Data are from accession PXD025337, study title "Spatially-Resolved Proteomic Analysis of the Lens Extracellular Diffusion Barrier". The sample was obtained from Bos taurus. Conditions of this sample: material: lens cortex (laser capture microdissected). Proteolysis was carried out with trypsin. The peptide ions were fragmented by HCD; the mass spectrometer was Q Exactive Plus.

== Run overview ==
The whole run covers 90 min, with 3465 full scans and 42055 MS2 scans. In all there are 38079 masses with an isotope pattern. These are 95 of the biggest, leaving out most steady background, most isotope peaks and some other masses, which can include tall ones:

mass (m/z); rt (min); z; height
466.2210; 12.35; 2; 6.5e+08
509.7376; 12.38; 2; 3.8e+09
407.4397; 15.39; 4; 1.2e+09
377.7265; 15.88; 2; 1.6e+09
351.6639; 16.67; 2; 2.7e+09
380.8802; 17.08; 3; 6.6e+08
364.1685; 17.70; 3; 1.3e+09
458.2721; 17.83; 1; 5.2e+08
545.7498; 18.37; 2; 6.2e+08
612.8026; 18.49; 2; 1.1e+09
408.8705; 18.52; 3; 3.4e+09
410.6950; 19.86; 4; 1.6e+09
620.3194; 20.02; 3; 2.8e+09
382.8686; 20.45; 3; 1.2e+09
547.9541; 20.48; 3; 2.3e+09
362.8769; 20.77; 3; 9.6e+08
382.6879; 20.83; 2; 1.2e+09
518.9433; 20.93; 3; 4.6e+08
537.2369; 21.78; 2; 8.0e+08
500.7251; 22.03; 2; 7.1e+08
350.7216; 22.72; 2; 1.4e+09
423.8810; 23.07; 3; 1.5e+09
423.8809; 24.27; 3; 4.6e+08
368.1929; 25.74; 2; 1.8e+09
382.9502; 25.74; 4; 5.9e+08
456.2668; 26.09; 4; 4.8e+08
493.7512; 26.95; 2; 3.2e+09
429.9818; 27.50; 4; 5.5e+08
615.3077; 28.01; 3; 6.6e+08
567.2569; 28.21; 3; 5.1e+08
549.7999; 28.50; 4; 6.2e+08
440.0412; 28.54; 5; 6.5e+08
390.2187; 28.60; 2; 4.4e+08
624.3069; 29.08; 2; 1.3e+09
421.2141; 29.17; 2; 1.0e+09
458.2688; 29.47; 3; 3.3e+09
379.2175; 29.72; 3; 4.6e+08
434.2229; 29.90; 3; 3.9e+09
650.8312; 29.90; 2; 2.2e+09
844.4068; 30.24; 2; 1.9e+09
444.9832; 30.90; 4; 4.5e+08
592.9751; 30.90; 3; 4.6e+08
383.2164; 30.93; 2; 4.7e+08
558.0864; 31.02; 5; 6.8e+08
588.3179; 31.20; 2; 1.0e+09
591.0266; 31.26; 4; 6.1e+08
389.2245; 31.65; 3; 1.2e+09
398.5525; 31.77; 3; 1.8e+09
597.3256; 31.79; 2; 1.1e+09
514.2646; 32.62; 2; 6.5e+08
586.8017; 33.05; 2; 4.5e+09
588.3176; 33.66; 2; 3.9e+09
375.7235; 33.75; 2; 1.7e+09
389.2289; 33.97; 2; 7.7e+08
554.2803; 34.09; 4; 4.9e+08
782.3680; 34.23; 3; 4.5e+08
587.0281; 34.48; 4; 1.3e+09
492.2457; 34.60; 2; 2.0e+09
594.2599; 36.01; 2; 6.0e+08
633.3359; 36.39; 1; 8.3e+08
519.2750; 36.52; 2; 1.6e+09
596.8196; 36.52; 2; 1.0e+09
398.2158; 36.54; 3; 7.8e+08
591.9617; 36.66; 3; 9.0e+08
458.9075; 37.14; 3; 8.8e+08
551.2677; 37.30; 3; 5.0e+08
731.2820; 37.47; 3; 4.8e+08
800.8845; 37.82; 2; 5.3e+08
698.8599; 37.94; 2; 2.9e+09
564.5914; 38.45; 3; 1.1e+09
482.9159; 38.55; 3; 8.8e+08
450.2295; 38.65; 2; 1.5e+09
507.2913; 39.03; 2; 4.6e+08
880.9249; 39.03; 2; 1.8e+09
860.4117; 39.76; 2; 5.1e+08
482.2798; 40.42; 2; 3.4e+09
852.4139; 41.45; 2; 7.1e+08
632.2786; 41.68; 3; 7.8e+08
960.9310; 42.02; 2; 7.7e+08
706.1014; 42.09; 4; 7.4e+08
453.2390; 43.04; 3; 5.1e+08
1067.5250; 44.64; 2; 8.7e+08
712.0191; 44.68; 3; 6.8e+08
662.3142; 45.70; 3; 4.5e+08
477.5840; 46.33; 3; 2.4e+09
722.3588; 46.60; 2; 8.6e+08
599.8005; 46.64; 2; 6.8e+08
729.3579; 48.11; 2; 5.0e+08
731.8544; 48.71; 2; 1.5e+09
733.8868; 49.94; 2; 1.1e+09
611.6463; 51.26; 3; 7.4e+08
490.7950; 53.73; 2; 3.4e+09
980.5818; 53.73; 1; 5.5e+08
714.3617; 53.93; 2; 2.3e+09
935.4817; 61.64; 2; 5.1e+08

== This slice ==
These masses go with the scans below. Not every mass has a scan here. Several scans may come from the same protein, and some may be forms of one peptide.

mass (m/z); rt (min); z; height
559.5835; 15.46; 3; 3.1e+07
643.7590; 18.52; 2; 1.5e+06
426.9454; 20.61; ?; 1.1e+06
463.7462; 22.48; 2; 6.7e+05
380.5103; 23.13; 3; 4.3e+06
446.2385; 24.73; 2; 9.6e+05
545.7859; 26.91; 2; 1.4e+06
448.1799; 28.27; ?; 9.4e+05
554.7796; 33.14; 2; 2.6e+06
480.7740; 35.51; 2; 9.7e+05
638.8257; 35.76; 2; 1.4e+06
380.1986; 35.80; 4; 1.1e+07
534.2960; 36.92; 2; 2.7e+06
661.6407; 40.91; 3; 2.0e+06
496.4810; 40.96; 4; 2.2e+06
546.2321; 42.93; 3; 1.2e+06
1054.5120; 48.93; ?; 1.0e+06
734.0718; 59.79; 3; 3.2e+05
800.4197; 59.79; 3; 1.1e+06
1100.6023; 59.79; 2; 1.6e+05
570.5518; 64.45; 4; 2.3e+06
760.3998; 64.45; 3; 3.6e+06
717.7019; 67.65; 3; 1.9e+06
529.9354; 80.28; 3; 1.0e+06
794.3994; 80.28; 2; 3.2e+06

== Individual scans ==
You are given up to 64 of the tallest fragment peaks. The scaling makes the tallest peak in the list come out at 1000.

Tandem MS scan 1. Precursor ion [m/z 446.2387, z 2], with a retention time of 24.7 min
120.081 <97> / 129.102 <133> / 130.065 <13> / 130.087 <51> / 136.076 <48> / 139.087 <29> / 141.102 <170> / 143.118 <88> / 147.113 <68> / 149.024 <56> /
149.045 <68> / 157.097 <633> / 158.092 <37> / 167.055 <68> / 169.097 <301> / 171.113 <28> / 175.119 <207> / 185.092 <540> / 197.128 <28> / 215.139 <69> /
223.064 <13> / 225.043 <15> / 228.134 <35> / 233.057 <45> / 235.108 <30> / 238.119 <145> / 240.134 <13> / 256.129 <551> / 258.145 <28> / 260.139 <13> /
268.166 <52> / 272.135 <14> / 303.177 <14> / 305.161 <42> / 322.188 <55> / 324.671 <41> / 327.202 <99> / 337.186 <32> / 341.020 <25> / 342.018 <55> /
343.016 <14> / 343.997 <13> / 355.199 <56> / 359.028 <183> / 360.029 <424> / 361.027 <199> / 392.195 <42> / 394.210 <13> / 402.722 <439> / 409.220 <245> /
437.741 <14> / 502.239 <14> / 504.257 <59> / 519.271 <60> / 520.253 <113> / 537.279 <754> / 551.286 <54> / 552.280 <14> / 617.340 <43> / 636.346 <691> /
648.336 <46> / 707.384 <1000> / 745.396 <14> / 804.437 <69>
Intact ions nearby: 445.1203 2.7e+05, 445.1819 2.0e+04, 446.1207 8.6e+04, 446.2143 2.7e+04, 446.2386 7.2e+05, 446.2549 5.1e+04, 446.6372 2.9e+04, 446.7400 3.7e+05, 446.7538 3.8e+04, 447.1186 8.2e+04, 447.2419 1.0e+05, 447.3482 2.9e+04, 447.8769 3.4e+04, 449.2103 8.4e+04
Plausible peptides: {"SPAVQSFR": "99%"}
Fragment ions: 120.081 = imm F, 141.102 = PA-28 internal, 143.118 = AV-28 internal, 157.097 = a(2), 158.092 = y(1)-17, 169.097 = PA internal, 171.113 = AV internal, 175.119 = y(1), 185.092 = b(2), 228.134 = a(3), 235.108 = SF internal, 238.119 = b(3)-18, 256.129 = b(3), 260.139 = y(4)-18^2+, 268.166 = PAV internal, 305.161 = y(2)-17, 322.188 = y(2), 327.202 = a(4), 337.186 = b(4)-18, 355.199 = b(4), 392.195 = y(3)-17, 394.210 = y(7)-17^2+, 402.722 = y(7)^2+, 409.220 = y(3), 519.271 = y(4)-18, 520.253 = y(4)-17, 537.279 = y(4), 552.280 = b(6)-18, 636.346 = y(5), 707.384 = y(6), 804.437 = y(7)

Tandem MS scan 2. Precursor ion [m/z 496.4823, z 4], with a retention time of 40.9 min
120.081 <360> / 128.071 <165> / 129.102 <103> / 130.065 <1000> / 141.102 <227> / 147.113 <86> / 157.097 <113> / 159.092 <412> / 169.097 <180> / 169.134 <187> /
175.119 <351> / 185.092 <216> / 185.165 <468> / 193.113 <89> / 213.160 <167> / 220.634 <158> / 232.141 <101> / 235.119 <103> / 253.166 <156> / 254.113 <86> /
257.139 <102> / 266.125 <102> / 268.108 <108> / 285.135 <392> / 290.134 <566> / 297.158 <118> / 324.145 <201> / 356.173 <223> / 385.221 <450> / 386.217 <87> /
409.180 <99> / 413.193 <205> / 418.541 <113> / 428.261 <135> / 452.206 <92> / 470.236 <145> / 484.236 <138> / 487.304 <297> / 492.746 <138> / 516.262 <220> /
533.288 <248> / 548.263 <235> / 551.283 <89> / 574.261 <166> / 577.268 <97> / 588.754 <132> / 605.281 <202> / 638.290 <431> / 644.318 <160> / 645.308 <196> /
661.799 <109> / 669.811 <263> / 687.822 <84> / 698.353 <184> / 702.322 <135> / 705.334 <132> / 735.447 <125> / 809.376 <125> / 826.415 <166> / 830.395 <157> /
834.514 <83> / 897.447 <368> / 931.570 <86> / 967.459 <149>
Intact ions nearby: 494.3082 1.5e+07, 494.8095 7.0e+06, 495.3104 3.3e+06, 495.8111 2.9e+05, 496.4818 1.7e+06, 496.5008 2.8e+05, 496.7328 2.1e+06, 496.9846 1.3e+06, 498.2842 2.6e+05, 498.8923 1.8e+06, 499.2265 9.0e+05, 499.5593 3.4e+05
Plausible peptides: {"IRDMQWHQWGAFHPSS": "75%"}
Fragment ions: 120.081 = imm F, 159.092 = imm W, 193.113 = b(3)^2+, 253.166 = b(2)-17, 290.134 = y(3), 356.173 = AFH internal, 385.221 = b(3), 409.180 = y(4)-18, 413.193 = GAFH internal, 452.206 = QWH internal, 484.236 = b(7)^2+, 516.262 = b(4), 548.263 = b(8)^2+, 574.261 = y(5), 577.268 = y(10)^2+, 644.318 = b(5), 645.308 = y(6), 661.799 = y(11)-17^2+, 669.811 = b(10)^2+, 702.322 = y(7), 705.334 = b(11)^2+, 830.395 = b(6), 967.459 = b(7)

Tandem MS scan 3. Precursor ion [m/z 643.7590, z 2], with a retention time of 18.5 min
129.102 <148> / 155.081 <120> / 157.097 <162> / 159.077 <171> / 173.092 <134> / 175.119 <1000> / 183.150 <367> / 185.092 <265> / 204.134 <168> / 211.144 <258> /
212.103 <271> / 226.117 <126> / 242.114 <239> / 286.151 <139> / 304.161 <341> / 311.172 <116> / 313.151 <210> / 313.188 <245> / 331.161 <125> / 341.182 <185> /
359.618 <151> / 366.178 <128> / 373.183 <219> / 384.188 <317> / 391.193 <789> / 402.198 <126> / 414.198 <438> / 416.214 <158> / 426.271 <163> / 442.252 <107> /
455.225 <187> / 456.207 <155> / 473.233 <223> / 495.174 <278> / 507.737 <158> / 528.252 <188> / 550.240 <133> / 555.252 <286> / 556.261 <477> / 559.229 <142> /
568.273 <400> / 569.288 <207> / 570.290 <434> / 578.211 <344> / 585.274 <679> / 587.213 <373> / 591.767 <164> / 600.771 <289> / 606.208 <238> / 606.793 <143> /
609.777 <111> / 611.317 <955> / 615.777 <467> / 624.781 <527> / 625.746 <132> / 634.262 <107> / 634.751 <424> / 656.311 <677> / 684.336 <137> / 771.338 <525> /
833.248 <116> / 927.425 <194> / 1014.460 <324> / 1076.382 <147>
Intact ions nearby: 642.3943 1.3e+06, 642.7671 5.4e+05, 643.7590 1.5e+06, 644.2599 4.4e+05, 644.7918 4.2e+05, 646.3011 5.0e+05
Plausible peptides: {"LPSC(cam)RS(ph)DSER": "55%", "LPS(ph)C(cam)RSDSER": "25%"}
The site of the modification is ambiguous.
Fragment ions under the best match: 175.119 = y(1), 183.150 = a(2), 211.144 = b(2), 286.151 = y(2)-18, 304.161 = y(2), 366.178 = y(6)-98^2+, 373.183 = y(3)-18, 391.193 = y(3), 495.174 = y(7)^2+, 578.211 = y(9)-18^2+, 1076.382 = y(8)

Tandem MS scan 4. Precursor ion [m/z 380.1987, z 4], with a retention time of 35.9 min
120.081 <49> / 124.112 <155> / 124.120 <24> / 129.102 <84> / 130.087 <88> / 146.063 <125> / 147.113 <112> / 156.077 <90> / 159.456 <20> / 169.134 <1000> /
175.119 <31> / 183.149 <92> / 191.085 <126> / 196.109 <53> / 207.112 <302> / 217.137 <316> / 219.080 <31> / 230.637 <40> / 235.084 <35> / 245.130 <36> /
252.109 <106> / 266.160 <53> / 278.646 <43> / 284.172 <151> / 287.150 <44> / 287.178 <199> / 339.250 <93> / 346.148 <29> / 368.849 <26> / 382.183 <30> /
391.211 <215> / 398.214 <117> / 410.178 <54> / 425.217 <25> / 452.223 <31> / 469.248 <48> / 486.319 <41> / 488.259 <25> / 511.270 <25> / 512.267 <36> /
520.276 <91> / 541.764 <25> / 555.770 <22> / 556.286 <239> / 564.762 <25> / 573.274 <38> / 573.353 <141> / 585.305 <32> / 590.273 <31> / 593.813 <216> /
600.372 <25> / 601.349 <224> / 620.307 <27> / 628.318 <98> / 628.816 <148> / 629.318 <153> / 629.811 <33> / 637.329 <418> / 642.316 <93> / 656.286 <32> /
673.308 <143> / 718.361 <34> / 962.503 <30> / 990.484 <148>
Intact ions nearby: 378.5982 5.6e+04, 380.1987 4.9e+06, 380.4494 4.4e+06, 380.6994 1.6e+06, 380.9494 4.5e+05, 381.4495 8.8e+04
Plausible peptides: no peptide assigned

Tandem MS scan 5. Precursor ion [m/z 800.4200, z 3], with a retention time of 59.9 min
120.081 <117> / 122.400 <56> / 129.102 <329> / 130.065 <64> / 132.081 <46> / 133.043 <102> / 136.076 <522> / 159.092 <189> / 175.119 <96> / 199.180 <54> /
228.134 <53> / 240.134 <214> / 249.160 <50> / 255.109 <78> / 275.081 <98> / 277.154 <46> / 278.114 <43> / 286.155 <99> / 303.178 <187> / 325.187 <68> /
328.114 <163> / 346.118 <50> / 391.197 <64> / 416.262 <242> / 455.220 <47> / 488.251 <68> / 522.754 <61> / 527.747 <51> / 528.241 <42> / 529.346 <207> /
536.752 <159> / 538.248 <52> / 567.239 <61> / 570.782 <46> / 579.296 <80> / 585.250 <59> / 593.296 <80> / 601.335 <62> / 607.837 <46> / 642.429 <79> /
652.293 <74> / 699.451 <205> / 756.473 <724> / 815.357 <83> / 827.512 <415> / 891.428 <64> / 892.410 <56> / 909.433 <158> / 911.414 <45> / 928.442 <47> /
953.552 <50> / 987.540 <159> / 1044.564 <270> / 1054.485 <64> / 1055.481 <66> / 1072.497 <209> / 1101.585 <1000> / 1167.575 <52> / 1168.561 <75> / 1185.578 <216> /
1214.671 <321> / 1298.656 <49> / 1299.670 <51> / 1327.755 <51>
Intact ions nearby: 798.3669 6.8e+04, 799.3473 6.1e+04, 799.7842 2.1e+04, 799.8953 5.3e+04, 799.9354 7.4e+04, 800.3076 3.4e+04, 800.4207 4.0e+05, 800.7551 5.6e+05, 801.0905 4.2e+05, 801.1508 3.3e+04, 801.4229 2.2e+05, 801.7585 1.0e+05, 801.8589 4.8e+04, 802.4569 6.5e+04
Plausible peptides: {"EKPDDPLNYLIGGC(cam)AGGLILGAR": "99%"}
Fragment ions: 133.043 = imm C(cam), 136.076 = imm Y, 175.119 = y(1), 228.134 = LN internal, 240.134 = b(2)-18, 249.160 = YL-28 internal, 275.081 = GGC(cam) internal, 277.154 = YL internal, 278.114 = NY internal, 286.155 = y(3)-17, 303.178 = y(3), 325.187 = PLN internal, 328.114 = PDD internal, 346.118 = GGC(cam)A internal, 391.197 = LNY internal, 416.262 = y(4), 455.220 = b(8)^2+, 488.251 = PLNY internal, 527.747 = b(9)-18^2+, 528.241 = b(9)-17^2+, 529.346 = y(5), 536.752 = b(9)^2+, 538.248 = PDDPL internal, 567.239 = b(5)-18, 585.250 = b(5), 593.296 = b(10)^2+, 601.335 = PLNYL internal, 607.837 = y(13)^2+, 642.429 = y(6), 652.293 = PDDPLN internal, 699.451 = y(7), 756.473 = y(8), 827.512 = y(9), 891.428 = b(8)-18, 892.410 = b(8)-17, 909.433 = b(8), 987.540 = y(10), 1044.564 = y(11), 1054.485 = b(9)-18, 1055.481 = b(9)-18 isotope, 1072.497 = b(9), 1101.585 = y(12), 1167.575 = b(10)-18, 1168.561 = b(10)-17, 1185.578 = b(10), 1214.671 = y(13), 1298.656 = b(11), 1299.670 = b(11) isotope, 1327.755 = y(14)

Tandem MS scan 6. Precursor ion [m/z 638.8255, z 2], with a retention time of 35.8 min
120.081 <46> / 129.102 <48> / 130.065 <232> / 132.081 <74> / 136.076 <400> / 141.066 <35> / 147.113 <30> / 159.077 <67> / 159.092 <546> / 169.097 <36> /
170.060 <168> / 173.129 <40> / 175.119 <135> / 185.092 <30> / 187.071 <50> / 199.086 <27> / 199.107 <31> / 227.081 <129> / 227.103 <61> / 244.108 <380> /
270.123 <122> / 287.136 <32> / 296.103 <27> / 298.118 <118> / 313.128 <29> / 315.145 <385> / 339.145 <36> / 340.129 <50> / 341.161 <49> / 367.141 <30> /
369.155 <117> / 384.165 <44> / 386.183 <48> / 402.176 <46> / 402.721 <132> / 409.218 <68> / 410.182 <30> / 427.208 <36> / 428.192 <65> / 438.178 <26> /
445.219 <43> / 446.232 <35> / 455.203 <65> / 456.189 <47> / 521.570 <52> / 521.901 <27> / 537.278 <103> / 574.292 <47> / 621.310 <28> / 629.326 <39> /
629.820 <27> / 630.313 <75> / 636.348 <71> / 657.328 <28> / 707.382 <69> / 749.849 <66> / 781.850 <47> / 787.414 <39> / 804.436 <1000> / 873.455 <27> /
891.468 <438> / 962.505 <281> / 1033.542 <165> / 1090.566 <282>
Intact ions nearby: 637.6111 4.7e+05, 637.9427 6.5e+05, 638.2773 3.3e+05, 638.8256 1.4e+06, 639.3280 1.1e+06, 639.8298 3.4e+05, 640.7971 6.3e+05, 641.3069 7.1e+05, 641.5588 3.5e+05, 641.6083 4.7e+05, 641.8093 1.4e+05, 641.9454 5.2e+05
Relative to scan 1, this peptide measures about 385.17 Da heavier. The peaks in common include that scan's y(1), y(3), y(4), y(5), y(6), y(7) and y(7)^2+.
Plausible peptides: {"WGAASPAVQSFR": "99%"}
Fragment ions: 120.081 = imm F, 141.066 = AS-18 internal, 159.077 = AS internal, 159.092 = imm W, 169.097 = PA internal, 175.119 = y(1), 185.092 = SP internal, 244.108 = b(2), 287.136 = GAAS internal, 315.145 = b(3), 386.183 = b(4), 402.721 = y(7)^2+, 409.218 = y(3), 455.203 = b(5)-18, 537.278 = y(4), 629.820 = precursor-18^2+, 630.313 = precursor-17^2+, 636.348 = y(5), 707.382 = y(6), 787.414 = y(7)-17, 804.436 = y(7), 873.455 = y(8)-18, 891.468 = y(8), 962.505 = y(9), 1033.542 = y(10), 1090.566 = y(11)

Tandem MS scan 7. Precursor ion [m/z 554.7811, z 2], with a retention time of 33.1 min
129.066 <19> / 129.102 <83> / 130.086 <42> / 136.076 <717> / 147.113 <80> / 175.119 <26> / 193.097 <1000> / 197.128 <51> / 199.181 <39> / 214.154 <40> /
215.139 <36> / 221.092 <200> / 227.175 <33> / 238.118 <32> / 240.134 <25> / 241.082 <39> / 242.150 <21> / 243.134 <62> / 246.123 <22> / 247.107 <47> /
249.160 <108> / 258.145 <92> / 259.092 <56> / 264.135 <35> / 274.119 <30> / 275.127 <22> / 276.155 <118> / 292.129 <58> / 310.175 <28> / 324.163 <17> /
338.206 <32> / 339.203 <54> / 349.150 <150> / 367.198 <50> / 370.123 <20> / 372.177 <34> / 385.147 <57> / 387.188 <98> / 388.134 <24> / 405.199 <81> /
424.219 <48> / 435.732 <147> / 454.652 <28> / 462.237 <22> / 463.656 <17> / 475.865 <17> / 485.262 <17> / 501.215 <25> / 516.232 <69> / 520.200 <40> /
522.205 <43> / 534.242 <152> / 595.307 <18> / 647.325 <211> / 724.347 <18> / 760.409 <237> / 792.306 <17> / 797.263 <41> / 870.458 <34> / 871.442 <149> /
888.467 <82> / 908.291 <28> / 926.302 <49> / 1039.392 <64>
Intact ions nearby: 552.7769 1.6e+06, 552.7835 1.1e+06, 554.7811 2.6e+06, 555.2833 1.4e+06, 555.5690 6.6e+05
Plausible peptides: {"GYQLLEEEK": "99%"}
Fragment ions: 129.102 = y(1)-18, 130.086 = y(1)-17, 136.076 = imm Y, 147.113 = y(1), 193.097 = a(2), 199.181 = LL-28 internal, 214.154 = QL-28 internal, 215.139 = LE-28 internal, 221.092 = b(2), 227.175 = LL internal, 241.082 = EE-18 internal, 242.150 = QL internal, 243.134 = LE internal, 258.145 = y(2)-18, 259.092 = EE internal, 264.135 = YQ-28 internal, 276.155 = y(2), 292.129 = YQ internal, 324.163 = y(5)^2+, 349.150 = b(3), 370.123 = EEE-18 internal, 372.177 = LEE internal, 387.188 = y(3)-18, 388.134 = EEE internal, 405.199 = y(3), 435.732 = y(7)-18^2+, 462.237 = b(4), 485.262 = LLEE internal, 501.215 = LEEE internal, 516.232 = y(4)-18, 534.242 = y(4), 647.325 = y(5), 760.409 = y(6), 870.458 = y(7)-18, 871.442 = y(7)-17, 888.467 = y(7)

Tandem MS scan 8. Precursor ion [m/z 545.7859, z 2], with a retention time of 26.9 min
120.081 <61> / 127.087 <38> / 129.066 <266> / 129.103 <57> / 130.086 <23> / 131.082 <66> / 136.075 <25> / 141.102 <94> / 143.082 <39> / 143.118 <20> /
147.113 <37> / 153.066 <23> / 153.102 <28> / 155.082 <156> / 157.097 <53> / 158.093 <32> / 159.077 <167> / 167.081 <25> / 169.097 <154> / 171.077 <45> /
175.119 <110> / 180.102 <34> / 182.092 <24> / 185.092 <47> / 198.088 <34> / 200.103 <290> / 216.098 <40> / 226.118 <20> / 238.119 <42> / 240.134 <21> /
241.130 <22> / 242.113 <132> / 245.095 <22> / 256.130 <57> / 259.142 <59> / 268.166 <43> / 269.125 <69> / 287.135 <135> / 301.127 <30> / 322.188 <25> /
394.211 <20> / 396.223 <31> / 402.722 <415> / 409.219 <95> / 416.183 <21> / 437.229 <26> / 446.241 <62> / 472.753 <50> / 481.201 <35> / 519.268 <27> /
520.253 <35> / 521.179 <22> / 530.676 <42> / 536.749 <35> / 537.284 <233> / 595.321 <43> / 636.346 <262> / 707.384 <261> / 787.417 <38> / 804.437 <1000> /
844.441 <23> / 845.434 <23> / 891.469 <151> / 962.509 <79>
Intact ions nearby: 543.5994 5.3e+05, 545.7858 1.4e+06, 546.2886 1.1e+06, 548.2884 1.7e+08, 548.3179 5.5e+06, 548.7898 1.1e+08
Relative to scan 6, this peptide measures about 186.08 Da lighter. Shared peaks include that scan's y(3), y(4), y(5), y(6), y(7), y(7)^2+, y(8) and y(9). Moved by the same mass: scan 6's b(3) to 129.066 (b(2) here), b(4) to 200.103 (b(3) here).
Plausible peptides: {"GAASPAVQSFR": "99%"}
Fragment ions: 120.081 = imm F, 129.066 = b(2), 131.082 = AS-28 internal, 141.102 = PA-28 internal, 143.082 = AA internal, 157.097 = SP-28 internal, 158.093 = y(1)-17, 159.077 = AS internal, 167.081 = SP-18 internal, 169.097 = PA internal, 175.119 = y(1), 182.092 = b(3)-18, 185.092 = SP internal, 198.088 = QS-18 internal, 200.103 = b(3), 216.098 = QS internal, 238.119 = ASP-18 internal, 256.130 = ASP internal, 259.142 = a(4), 268.166 = PAV internal, 269.125 = b(4)-18, 287.135 = b(4), 322.188 = y(2), 394.211 = y(7)-17^2+, 396.223 = PAVQ internal, 402.722 = y(7)^2+, 409.219 = y(3), 437.229 = y(8)-18^2+, 446.241 = y(8)^2+, 472.753 = y(9)-18^2+, 519.268 = y(4)-18, 520.253 = y(4)-17, 537.284 = y(4), 636.346 = y(5), 707.384 = y(6), 787.417 = y(7)-17, 804.437 = y(7), 891.469 = y(8), 962.509 = y(9)

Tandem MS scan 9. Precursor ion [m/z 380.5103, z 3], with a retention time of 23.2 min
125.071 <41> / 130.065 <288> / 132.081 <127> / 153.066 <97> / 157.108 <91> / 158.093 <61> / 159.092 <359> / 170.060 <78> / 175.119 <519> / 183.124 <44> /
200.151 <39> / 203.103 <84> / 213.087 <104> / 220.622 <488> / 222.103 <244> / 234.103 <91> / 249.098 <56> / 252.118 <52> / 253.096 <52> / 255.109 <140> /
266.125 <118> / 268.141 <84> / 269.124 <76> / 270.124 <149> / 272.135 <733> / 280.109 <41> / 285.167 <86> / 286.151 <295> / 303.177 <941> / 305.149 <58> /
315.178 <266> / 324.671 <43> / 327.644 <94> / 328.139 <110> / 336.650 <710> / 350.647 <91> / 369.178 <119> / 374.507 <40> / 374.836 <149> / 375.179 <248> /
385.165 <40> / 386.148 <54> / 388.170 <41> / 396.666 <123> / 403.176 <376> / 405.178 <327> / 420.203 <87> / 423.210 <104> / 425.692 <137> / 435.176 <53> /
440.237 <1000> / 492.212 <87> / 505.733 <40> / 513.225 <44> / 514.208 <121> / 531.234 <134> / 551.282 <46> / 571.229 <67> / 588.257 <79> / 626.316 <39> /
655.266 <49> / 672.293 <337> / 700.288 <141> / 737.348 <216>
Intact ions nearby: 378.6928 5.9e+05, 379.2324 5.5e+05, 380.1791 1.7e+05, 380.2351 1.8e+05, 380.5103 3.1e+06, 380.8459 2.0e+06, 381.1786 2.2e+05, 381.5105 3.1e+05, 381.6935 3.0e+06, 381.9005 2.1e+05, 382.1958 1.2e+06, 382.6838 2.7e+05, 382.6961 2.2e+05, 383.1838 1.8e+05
Plausible peptides: {"RET(ph)QELQR": "45%"}
Fragment ions: 157.108 = y(1)-18, 158.093 = y(1)-17, 175.119 = y(1), 268.141 = b(2)-18, 269.124 = b(2)-17, 285.167 = y(2)-18, 286.151 = b(2), 303.177 = y(2), 374.507 = precursor-18^3+, 374.836 = precursor-17^3+, 492.212 = y(7)^2+

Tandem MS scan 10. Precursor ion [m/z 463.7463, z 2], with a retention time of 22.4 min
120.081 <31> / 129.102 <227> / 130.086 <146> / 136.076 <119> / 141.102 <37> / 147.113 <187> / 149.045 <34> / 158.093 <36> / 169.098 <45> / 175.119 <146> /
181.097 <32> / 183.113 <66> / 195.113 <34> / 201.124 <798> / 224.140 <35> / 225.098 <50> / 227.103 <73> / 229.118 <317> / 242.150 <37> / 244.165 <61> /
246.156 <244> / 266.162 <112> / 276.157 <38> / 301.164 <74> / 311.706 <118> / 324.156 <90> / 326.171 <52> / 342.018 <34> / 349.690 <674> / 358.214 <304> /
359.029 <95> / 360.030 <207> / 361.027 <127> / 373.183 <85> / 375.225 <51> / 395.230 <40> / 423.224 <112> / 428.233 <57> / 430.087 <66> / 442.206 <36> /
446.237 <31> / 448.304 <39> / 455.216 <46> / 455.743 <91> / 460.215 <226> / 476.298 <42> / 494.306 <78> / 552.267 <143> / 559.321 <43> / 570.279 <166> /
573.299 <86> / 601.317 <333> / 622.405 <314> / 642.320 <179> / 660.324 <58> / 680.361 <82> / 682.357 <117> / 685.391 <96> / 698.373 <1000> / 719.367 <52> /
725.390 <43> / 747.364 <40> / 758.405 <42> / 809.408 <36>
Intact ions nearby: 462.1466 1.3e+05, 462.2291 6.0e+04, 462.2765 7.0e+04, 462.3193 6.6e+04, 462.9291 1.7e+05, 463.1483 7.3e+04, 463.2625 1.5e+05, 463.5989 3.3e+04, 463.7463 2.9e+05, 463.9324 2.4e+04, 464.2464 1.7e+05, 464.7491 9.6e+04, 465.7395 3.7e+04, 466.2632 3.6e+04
Plausible peptides: {"VEPPEVEK": "99%"}
Fragment ions: 129.102 = y(1)-18, 130.086 = y(1)-17, 147.113 = y(1), 195.113 = PP internal, 201.124 = a(2), 227.103 = EP internal, 229.118 = b(2), 276.157 = y(2), 301.164 = y(5)^2+, 324.156 = EPP internal, 326.171 = b(3), 349.690 = y(6)^2+, 375.225 = y(3), 395.230 = a(4), 423.224 = b(4), 455.216 = PEVE internal, 552.267 = b(5), 601.317 = y(5), 680.361 = y(6)-18, 698.373 = y(6), 809.408 = y(7)-18

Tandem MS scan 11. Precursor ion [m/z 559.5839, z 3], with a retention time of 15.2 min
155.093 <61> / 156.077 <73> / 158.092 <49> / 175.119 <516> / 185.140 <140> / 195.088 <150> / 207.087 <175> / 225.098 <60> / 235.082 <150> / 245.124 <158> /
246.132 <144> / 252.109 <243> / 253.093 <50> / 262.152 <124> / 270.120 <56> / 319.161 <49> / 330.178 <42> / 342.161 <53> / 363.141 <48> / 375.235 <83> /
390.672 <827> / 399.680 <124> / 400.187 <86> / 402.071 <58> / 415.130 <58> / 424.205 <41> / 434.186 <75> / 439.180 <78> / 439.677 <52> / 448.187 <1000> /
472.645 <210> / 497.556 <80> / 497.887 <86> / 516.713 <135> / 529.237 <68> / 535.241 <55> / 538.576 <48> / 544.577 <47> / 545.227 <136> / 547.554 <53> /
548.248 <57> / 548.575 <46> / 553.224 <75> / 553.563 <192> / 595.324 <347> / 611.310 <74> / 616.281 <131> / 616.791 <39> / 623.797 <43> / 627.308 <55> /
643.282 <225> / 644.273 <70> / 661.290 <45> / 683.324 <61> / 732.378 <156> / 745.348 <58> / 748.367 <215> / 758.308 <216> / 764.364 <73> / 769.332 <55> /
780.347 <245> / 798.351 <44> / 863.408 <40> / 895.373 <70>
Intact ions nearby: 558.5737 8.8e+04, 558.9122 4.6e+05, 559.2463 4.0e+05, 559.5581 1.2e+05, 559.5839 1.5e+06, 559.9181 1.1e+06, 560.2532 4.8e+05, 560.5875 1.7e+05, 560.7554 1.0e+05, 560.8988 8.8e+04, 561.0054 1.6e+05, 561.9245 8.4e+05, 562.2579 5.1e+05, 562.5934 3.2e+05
Plausible peptides: unidentified

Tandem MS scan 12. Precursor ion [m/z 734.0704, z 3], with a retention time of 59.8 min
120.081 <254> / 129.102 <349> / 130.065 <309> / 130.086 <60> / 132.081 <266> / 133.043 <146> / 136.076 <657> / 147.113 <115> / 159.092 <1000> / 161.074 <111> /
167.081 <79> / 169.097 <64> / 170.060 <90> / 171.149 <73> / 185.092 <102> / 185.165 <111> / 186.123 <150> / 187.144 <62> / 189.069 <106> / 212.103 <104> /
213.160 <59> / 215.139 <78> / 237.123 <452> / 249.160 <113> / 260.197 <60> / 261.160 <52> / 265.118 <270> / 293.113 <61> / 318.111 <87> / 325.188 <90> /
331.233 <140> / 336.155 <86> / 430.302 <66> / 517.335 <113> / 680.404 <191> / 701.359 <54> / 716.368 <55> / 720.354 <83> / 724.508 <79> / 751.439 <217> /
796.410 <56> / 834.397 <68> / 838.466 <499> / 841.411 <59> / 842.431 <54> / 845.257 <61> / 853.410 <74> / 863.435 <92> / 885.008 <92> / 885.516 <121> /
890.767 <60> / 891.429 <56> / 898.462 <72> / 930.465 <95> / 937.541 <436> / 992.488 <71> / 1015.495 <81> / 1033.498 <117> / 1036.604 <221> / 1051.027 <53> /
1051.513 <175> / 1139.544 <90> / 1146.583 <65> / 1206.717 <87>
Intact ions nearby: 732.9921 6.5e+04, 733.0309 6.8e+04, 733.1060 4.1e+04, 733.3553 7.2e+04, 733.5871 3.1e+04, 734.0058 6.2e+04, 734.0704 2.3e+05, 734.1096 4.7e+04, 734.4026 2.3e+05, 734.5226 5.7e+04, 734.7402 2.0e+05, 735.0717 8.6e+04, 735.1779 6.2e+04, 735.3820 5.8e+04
Plausible peptides: {"TYATTSIGGAAGLVVSAYSVALK": "99%"}
Fragment ions: 129.102 = y(1)-18, 130.086 = y(1)-17, 136.076 = imm Y, 147.113 = y(1), 185.165 = LV-28 internal, 213.160 = LV internal, 237.123 = a(2), 260.197 = y(2), 265.118 = b(2), 331.233 = y(3), 336.155 = b(3), 430.302 = y(4), 517.335 = y(5), 680.404 = y(6), 720.354 = b(7)-18, 751.439 = y(7), 834.397 = b(9)-18, 838.466 = y(8), 937.541 = y(9), 1033.498 = b(12)-18, 1036.604 = y(10), 1051.513 = b(12), 1146.583 = b(13)-18, 1206.717 = y(12)

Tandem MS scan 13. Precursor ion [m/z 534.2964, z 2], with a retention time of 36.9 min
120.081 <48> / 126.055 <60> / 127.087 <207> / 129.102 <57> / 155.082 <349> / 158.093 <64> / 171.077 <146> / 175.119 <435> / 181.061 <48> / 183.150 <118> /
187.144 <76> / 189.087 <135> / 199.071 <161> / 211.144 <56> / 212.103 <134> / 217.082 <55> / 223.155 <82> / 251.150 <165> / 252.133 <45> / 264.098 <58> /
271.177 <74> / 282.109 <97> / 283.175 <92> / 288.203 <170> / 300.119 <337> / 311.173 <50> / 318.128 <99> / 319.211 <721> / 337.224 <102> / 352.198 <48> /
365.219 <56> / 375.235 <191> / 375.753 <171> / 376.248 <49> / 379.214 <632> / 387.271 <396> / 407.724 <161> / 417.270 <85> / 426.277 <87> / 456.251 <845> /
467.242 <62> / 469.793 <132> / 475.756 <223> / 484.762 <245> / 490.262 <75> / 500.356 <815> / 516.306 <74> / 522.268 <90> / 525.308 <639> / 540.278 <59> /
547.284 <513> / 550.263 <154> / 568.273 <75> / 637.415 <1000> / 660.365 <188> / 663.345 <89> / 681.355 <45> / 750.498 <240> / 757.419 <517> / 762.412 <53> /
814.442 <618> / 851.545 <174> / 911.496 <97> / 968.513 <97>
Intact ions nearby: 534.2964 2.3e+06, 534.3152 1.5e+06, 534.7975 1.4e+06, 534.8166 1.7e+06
Plausible peptides: {"VGPGPLGDLSR": "98%"}
Fragment ions: 129.102 = a(2), 158.093 = y(1)-17, 175.119 = y(1), 212.103 = GPG internal, 252.133 = PGP internal, 283.175 = a(4), 311.173 = b(4), 365.219 = PGPL internal, 375.235 = y(3), 379.214 = y(7)^2+, 407.724 = y(8)^2+, 456.251 = y(9)^2+, 475.756 = y(10)-18^2+, 484.762 = y(10)^2+, 490.262 = y(4), 547.284 = y(5), 660.365 = y(6), 757.419 = y(7), 814.442 = y(8), 911.496 = y(9), 968.513 = y(10)

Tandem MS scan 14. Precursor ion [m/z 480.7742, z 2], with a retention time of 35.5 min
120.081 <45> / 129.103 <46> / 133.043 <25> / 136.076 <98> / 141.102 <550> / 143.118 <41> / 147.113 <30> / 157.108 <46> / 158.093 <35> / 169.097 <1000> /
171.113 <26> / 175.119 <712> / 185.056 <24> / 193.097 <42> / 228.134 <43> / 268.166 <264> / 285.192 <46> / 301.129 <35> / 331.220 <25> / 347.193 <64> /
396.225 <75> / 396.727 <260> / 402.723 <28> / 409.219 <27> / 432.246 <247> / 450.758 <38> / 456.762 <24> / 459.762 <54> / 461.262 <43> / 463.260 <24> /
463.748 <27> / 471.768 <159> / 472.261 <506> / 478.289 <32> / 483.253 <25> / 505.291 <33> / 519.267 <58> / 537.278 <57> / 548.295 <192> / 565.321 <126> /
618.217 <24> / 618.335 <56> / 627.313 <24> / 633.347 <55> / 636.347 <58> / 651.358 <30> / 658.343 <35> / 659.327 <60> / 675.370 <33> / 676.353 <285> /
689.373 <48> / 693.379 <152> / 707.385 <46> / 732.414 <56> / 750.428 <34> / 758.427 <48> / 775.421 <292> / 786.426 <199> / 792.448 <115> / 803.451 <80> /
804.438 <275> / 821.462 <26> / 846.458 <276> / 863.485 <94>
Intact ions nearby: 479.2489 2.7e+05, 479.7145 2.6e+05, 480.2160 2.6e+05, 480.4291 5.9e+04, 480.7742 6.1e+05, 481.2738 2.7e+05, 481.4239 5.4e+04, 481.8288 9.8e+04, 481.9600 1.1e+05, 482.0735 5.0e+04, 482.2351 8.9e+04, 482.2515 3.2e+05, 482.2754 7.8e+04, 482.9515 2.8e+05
Plausible peptides: {"PAVQSFRR": "99%"}
Fragment ions: 120.081 = imm F, 141.102 = a(2), 143.118 = AV-28 internal, 157.108 = y(1)-18, 158.093 = y(1)-17, 169.097 = b(2), 171.113 = AV internal, 175.119 = y(1), 228.134 = VQ internal, 268.166 = b(3), 331.220 = y(2), 347.193 = y(5)^2+, 396.225 = b(4), 396.727 = y(6)^2+, 432.246 = y(7)^2+, 461.262 = y(3)-17, 471.768 = precursor-18^2+, 472.261 = precursor-17^2+, 478.289 = y(3), 483.253 = b(5), 519.267 = QSFR internal, 548.295 = y(4)-17, 565.321 = y(4), 675.370 = y(5)-18, 676.353 = y(5)-17, 693.379 = y(5), 758.427 = a(7), 775.421 = y(6)-17, 786.426 = b(7), 792.448 = y(6), 846.458 = y(7)-17, 863.485 = y(7)

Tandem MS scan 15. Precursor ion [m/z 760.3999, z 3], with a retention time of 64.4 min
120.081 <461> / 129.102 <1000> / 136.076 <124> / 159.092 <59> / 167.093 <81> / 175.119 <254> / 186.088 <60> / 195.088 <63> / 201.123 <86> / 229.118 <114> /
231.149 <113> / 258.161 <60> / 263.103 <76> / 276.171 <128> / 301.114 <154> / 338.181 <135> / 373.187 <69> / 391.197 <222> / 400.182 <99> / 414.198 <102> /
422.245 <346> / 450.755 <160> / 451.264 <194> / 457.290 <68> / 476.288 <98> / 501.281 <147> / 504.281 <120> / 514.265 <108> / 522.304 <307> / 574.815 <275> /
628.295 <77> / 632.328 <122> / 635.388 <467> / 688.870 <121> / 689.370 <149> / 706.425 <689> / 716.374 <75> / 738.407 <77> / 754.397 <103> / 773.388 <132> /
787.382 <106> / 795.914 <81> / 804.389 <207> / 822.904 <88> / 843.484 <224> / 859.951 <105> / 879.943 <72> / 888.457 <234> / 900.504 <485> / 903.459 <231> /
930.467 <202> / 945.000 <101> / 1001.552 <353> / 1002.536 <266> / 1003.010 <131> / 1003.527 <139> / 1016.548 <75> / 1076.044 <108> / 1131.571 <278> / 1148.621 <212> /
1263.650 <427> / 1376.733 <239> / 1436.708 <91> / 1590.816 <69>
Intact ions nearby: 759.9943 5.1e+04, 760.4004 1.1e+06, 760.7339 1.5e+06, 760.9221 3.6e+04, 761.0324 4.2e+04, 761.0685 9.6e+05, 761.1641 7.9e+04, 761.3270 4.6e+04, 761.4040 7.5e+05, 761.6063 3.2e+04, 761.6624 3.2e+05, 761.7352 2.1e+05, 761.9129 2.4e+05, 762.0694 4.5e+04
Plausible peptides: {"KFDLGQDVIDFTGHALALYR": "99%"}
Fragment ions: 120.081 = imm F, 136.076 = imm Y, 167.093 = GH-28 internal, 175.119 = y(1), 186.088 = GQ internal, 195.088 = GH internal, 201.123 = DL-28 internal, 229.118 = DL internal, 258.161 = b(2)-18, 263.103 = FD internal, 276.171 = b(2), 301.114 = GQD internal, 338.181 = y(2), 373.187 = b(3)-18, 391.197 = b(3), 400.182 = GQDV internal, 414.198 = DLGQ internal, 422.245 = y(7)^2+, 450.755 = y(8)^2+, 451.264 = y(3), 476.288 = a(4), 501.281 = y(9)^2+, 504.281 = b(4), 522.304 = y(4), 574.815 = y(10)^2+, 632.328 = y(11)^2+, 635.388 = y(5), 688.870 = y(12)^2+, 689.370 = y(12)^2+ isotope, 706.425 = y(6), 738.407 = y(13)^2+, 754.397 = precursor-18^3+, 787.382 = b(14)^2+, 795.914 = y(14)^2+, 804.389 = b(7), 822.904 = b(15)^2+, 843.484 = y(7), 859.951 = y(15)^2+, 879.943 = y(16)-17^2+, 888.457 = y(16)^2+, 900.504 = y(8), 903.459 = b(8), 945.000 = y(17)^2+, 1001.552 = y(9), 1016.548 = b(9), 1076.044 = y(19)^2+, 1131.571 = b(10), 1148.621 = y(10), 1263.650 = y(11), 1376.733 = y(12), 1436.708 = b(13), 1590.816 = y(14)

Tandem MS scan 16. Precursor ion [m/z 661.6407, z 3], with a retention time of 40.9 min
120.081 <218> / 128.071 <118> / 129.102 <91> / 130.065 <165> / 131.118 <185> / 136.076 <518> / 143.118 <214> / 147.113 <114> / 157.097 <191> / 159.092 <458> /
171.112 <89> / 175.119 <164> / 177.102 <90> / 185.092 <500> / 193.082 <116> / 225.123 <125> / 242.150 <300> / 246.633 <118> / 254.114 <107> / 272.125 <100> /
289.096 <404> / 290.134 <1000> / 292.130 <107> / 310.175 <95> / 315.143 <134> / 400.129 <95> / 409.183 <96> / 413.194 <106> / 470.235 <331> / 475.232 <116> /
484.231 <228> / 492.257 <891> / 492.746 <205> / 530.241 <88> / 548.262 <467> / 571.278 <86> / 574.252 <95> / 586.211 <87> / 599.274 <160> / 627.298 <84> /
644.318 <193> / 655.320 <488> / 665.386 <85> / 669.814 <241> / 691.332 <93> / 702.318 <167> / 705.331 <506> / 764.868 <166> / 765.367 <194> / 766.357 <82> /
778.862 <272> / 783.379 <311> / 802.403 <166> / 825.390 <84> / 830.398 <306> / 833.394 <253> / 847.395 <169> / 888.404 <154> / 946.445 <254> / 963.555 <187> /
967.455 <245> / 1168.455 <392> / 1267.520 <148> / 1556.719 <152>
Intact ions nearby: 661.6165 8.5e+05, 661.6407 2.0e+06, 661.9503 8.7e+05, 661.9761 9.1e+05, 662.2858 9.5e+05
Plausible peptides: {"IRDMQWHQWGAFHPSS": "75%"}
Fragment ions: 120.081 = imm F, 159.092 = imm W, 193.082 = y(2), 272.125 = y(3)-18, 290.134 = y(3), 315.143 = WGA internal, 409.183 = y(4)-18, 413.194 = GAFH internal, 484.231 = b(7)^2+, 548.262 = b(8)^2+, 627.298 = b(5)-17, 644.318 = b(5), 669.814 = b(10)^2+, 702.318 = y(7), 705.331 = b(11)^2+, 778.862 = b(12)^2+, 802.403 = a(6), 830.398 = b(6), 847.395 = b(13)^2+, 888.404 = y(8), 967.455 = b(7), 1556.719 = b(12)

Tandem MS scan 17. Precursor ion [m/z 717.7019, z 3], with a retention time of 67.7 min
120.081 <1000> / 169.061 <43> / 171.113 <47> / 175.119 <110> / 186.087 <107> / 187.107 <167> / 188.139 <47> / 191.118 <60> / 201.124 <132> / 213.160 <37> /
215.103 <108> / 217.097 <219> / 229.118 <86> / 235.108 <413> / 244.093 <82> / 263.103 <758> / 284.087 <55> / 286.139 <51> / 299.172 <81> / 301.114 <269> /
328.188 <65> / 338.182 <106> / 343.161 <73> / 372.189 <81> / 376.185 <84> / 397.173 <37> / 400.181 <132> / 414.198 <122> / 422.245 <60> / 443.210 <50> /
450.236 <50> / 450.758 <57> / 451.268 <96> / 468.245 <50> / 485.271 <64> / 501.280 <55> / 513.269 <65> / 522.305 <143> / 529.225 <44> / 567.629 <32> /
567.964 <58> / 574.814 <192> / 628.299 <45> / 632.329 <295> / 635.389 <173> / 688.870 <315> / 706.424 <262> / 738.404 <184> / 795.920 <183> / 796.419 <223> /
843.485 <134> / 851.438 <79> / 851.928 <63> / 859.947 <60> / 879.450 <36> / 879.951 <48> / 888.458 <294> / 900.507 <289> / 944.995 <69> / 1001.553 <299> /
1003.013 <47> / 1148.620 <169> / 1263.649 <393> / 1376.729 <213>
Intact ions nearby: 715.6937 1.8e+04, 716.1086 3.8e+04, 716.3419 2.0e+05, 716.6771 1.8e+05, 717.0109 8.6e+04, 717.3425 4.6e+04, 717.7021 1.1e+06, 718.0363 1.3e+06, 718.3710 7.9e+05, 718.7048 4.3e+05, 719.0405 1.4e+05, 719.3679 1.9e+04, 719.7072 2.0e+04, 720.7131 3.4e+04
Relative to scan 15, this peptide measures about 128.09 Da lighter. Recurring here: scan 15's y(11), y(11)^2+, y(12), y(12)^2+, y(13)^2+, y(14)^2+, y(15)^2+ and y(17)^2+. Shifted by that mass: that scan's b(3) to 263.103 (b(2) here), b(4) to 376.185 (b(3) here).
Plausible peptides: {"FDLGQDVIDFTGHALALYR": "99%"}
Fragment ions: 120.081 = imm F, 171.113 = LG internal, 175.119 = y(1), 186.087 = GQ internal, 187.107 = DV-28 internal, 201.124 = DL-28 internal, 213.160 = VI internal, 215.103 = DV internal, 229.118 = DL internal, 235.108 = a(2), 244.093 = QD internal, 263.103 = b(2), 286.139 = DLG internal, 299.172 = LGQ internal, 301.114 = GQD internal, 328.188 = DVI internal, 338.182 = y(2), 343.161 = QDV internal, 376.185 = b(3), 400.181 = GQDV internal, 414.198 = DLGQ internal, 422.245 = y(7)^2+, 443.210 = DVID internal, 450.758 = y(8)^2+, 451.268 = y(3), 501.280 = y(9)^2+, 522.305 = y(4), 574.814 = y(10)^2+, 632.329 = y(11)^2+, 635.389 = y(5), 688.870 = y(12)^2+, 706.424 = y(6), 738.404 = y(13)^2+, 795.920 = y(14)^2+, 796.419 = y(14)^2+ isotope, 843.485 = y(7), 851.438 = y(15)-17^2+, 859.947 = y(15)^2+, 879.450 = y(16)-18^2+, 879.951 = y(16)-17^2+, 900.507 = y(8), 944.995 = y(17)^2+, 1001.553 = y(9), 1148.620 = y(10), 1263.649 = y(11), 1376.729 = y(12)

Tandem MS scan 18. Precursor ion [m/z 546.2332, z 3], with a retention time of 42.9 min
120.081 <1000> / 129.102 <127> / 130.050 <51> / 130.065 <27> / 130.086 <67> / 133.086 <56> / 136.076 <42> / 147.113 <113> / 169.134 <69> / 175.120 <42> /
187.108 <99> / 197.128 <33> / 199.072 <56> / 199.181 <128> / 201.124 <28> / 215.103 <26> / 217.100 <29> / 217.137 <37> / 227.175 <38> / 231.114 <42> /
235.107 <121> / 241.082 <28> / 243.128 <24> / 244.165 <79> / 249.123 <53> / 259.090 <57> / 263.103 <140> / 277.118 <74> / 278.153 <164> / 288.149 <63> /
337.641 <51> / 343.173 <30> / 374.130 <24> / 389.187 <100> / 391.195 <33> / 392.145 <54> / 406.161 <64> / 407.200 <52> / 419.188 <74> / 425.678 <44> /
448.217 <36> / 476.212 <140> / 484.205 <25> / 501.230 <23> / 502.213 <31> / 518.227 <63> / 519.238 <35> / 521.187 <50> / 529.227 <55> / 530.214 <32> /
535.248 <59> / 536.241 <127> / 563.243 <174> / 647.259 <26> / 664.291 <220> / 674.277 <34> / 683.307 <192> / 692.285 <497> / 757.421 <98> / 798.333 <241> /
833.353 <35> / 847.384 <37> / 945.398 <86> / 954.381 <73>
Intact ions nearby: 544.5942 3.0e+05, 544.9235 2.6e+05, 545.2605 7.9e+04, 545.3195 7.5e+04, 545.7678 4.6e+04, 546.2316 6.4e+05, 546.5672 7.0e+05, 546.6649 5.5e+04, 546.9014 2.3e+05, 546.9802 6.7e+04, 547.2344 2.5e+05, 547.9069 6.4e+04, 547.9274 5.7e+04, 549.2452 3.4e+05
Plausible peptides: {"RMMGSEFDFEEMK": "99%"}
Fragment ions: 120.081 = imm F, 129.102 = y(1)-18, 130.086 = y(1)-17, 147.113 = y(1), 235.107 = FD-28 internal, 241.082 = EE-18 internal, 249.123 = EF-28 internal, 259.090 = EE internal, 263.103 = FD internal, 277.118 = EF internal, 278.153 = y(2), 288.149 = b(2), 337.641 = b(6)-18^2+, 389.187 = y(3)-18, 391.195 = a(3), 392.145 = EFD internal, 406.161 = FEE internal, 407.200 = y(3), 419.188 = b(3), 448.217 = a(4), 476.212 = b(4), 518.227 = y(4)-18, 521.187 = DFEE internal, 535.248 = a(5), 536.241 = y(4), 563.243 = b(5), 664.291 = a(6), 674.277 = b(6)-18, 683.307 = y(5), 692.285 = b(6), 798.333 = y(6), 945.398 = y(7), 954.381 = b(8)

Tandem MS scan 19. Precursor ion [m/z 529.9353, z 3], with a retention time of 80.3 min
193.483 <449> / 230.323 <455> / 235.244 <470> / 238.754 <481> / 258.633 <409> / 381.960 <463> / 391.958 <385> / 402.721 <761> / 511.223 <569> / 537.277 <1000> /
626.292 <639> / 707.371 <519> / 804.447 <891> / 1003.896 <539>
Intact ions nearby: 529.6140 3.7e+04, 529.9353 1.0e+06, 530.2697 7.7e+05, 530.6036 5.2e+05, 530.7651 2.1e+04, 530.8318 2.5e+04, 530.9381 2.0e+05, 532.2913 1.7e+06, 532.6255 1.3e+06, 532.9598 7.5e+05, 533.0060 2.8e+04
Relative to scan 6, the neutral mass is about 311.15 Da heavier. The peaks in common include that scan's y(4) and y(7)^2+. Shifted by that mass: that scan's b(3) to 626.292 (b(6) here).
Plausible peptides: {"PVDWGAASPAVQSFR": "90%"}
Fragment ions: 402.721 = y(7)^2+, 537.277 = y(4), 626.292 = b(6)

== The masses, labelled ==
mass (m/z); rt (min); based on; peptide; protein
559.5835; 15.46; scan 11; no label; -
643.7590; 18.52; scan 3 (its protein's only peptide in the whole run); LPSC(cam)RS(ph)DSER (uncertain); ESPL1, if the peptide is right (rests on one peptide)
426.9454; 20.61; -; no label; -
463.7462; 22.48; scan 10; VEPPEVEK; GJA8
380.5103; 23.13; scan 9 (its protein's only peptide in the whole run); RET(ph)QELQR (only a guess); TCHH, if the peptide is right (rests on one peptide)
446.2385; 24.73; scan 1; SPAVQSFR; CRYGS
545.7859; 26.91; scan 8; GAASPAVQSFR; CRYGS
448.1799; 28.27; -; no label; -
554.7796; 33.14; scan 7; GYQLLEEEK; GJA8
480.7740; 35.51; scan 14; PAVQSFRR; CRYGS
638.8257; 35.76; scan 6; WGAASPAVQSFR; CRYGS
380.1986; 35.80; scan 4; no label; -
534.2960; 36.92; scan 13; VGPGPLGDLSR; GJA8
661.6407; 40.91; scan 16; IRDMQWHQWGAFHPSS (uncertain); -
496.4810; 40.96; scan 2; IRDMQWHQWGAFHPSS (uncertain); -
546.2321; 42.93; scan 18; RMMGSEFDFEEMK; GDI2
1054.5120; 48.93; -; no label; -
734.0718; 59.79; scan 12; TYATTSIGGAAGLVVSAYSVALK; NDUFA11
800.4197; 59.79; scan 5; EKPDDPLNYLIGGC(cam)AGGLILGAR; NDUFA11
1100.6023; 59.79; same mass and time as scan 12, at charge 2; TYATTSIGGAAGLVVSAYSVALK; NDUFA11
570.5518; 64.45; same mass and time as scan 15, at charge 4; KFDLGQDVIDFTGHALALYR; GDI2 (or a close relative)
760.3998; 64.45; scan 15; KFDLGQDVIDFTGHALALYR; GDI2 (or a close relative)
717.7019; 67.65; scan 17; FDLGQDVIDFTGHALALYR; GDI2 (or a close relative)
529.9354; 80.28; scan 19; PVDWGAASPAVQSFR; CRYGS
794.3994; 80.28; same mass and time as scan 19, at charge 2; PVDWGAASPAVQSFR; CRYGS

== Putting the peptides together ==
- Scans 1, 6, 8, 14 and 19: 5 peptides of Gamma-crystallin S (CRYGS, P06504). These scans cover residues 160-175 of its 178 residues.
- Scans 5 and 12: 2 peptides of NADH dehydrogenase [ubiquinone] 1 alpha subcomplex subunit 11 (NDUFA11, Q8HXG6). These scans cover residues 22-44 and 82-104 of its 141 residues.
- Scans 7, 10 and 13: 3 peptides of Gap junction protein (GJA8, F1MHI7). These scans cover residues 272-280, 311-321 and 379-386 of its 440 residues.
- Scans 15, 17 and 18: 3 peptides of Rab GDP dissociation inhibitor beta (GDI2, P50397). These scans cover residues 174-193 and 423-435 of its 445 residues. 2 of the peptides could also come from a close relative.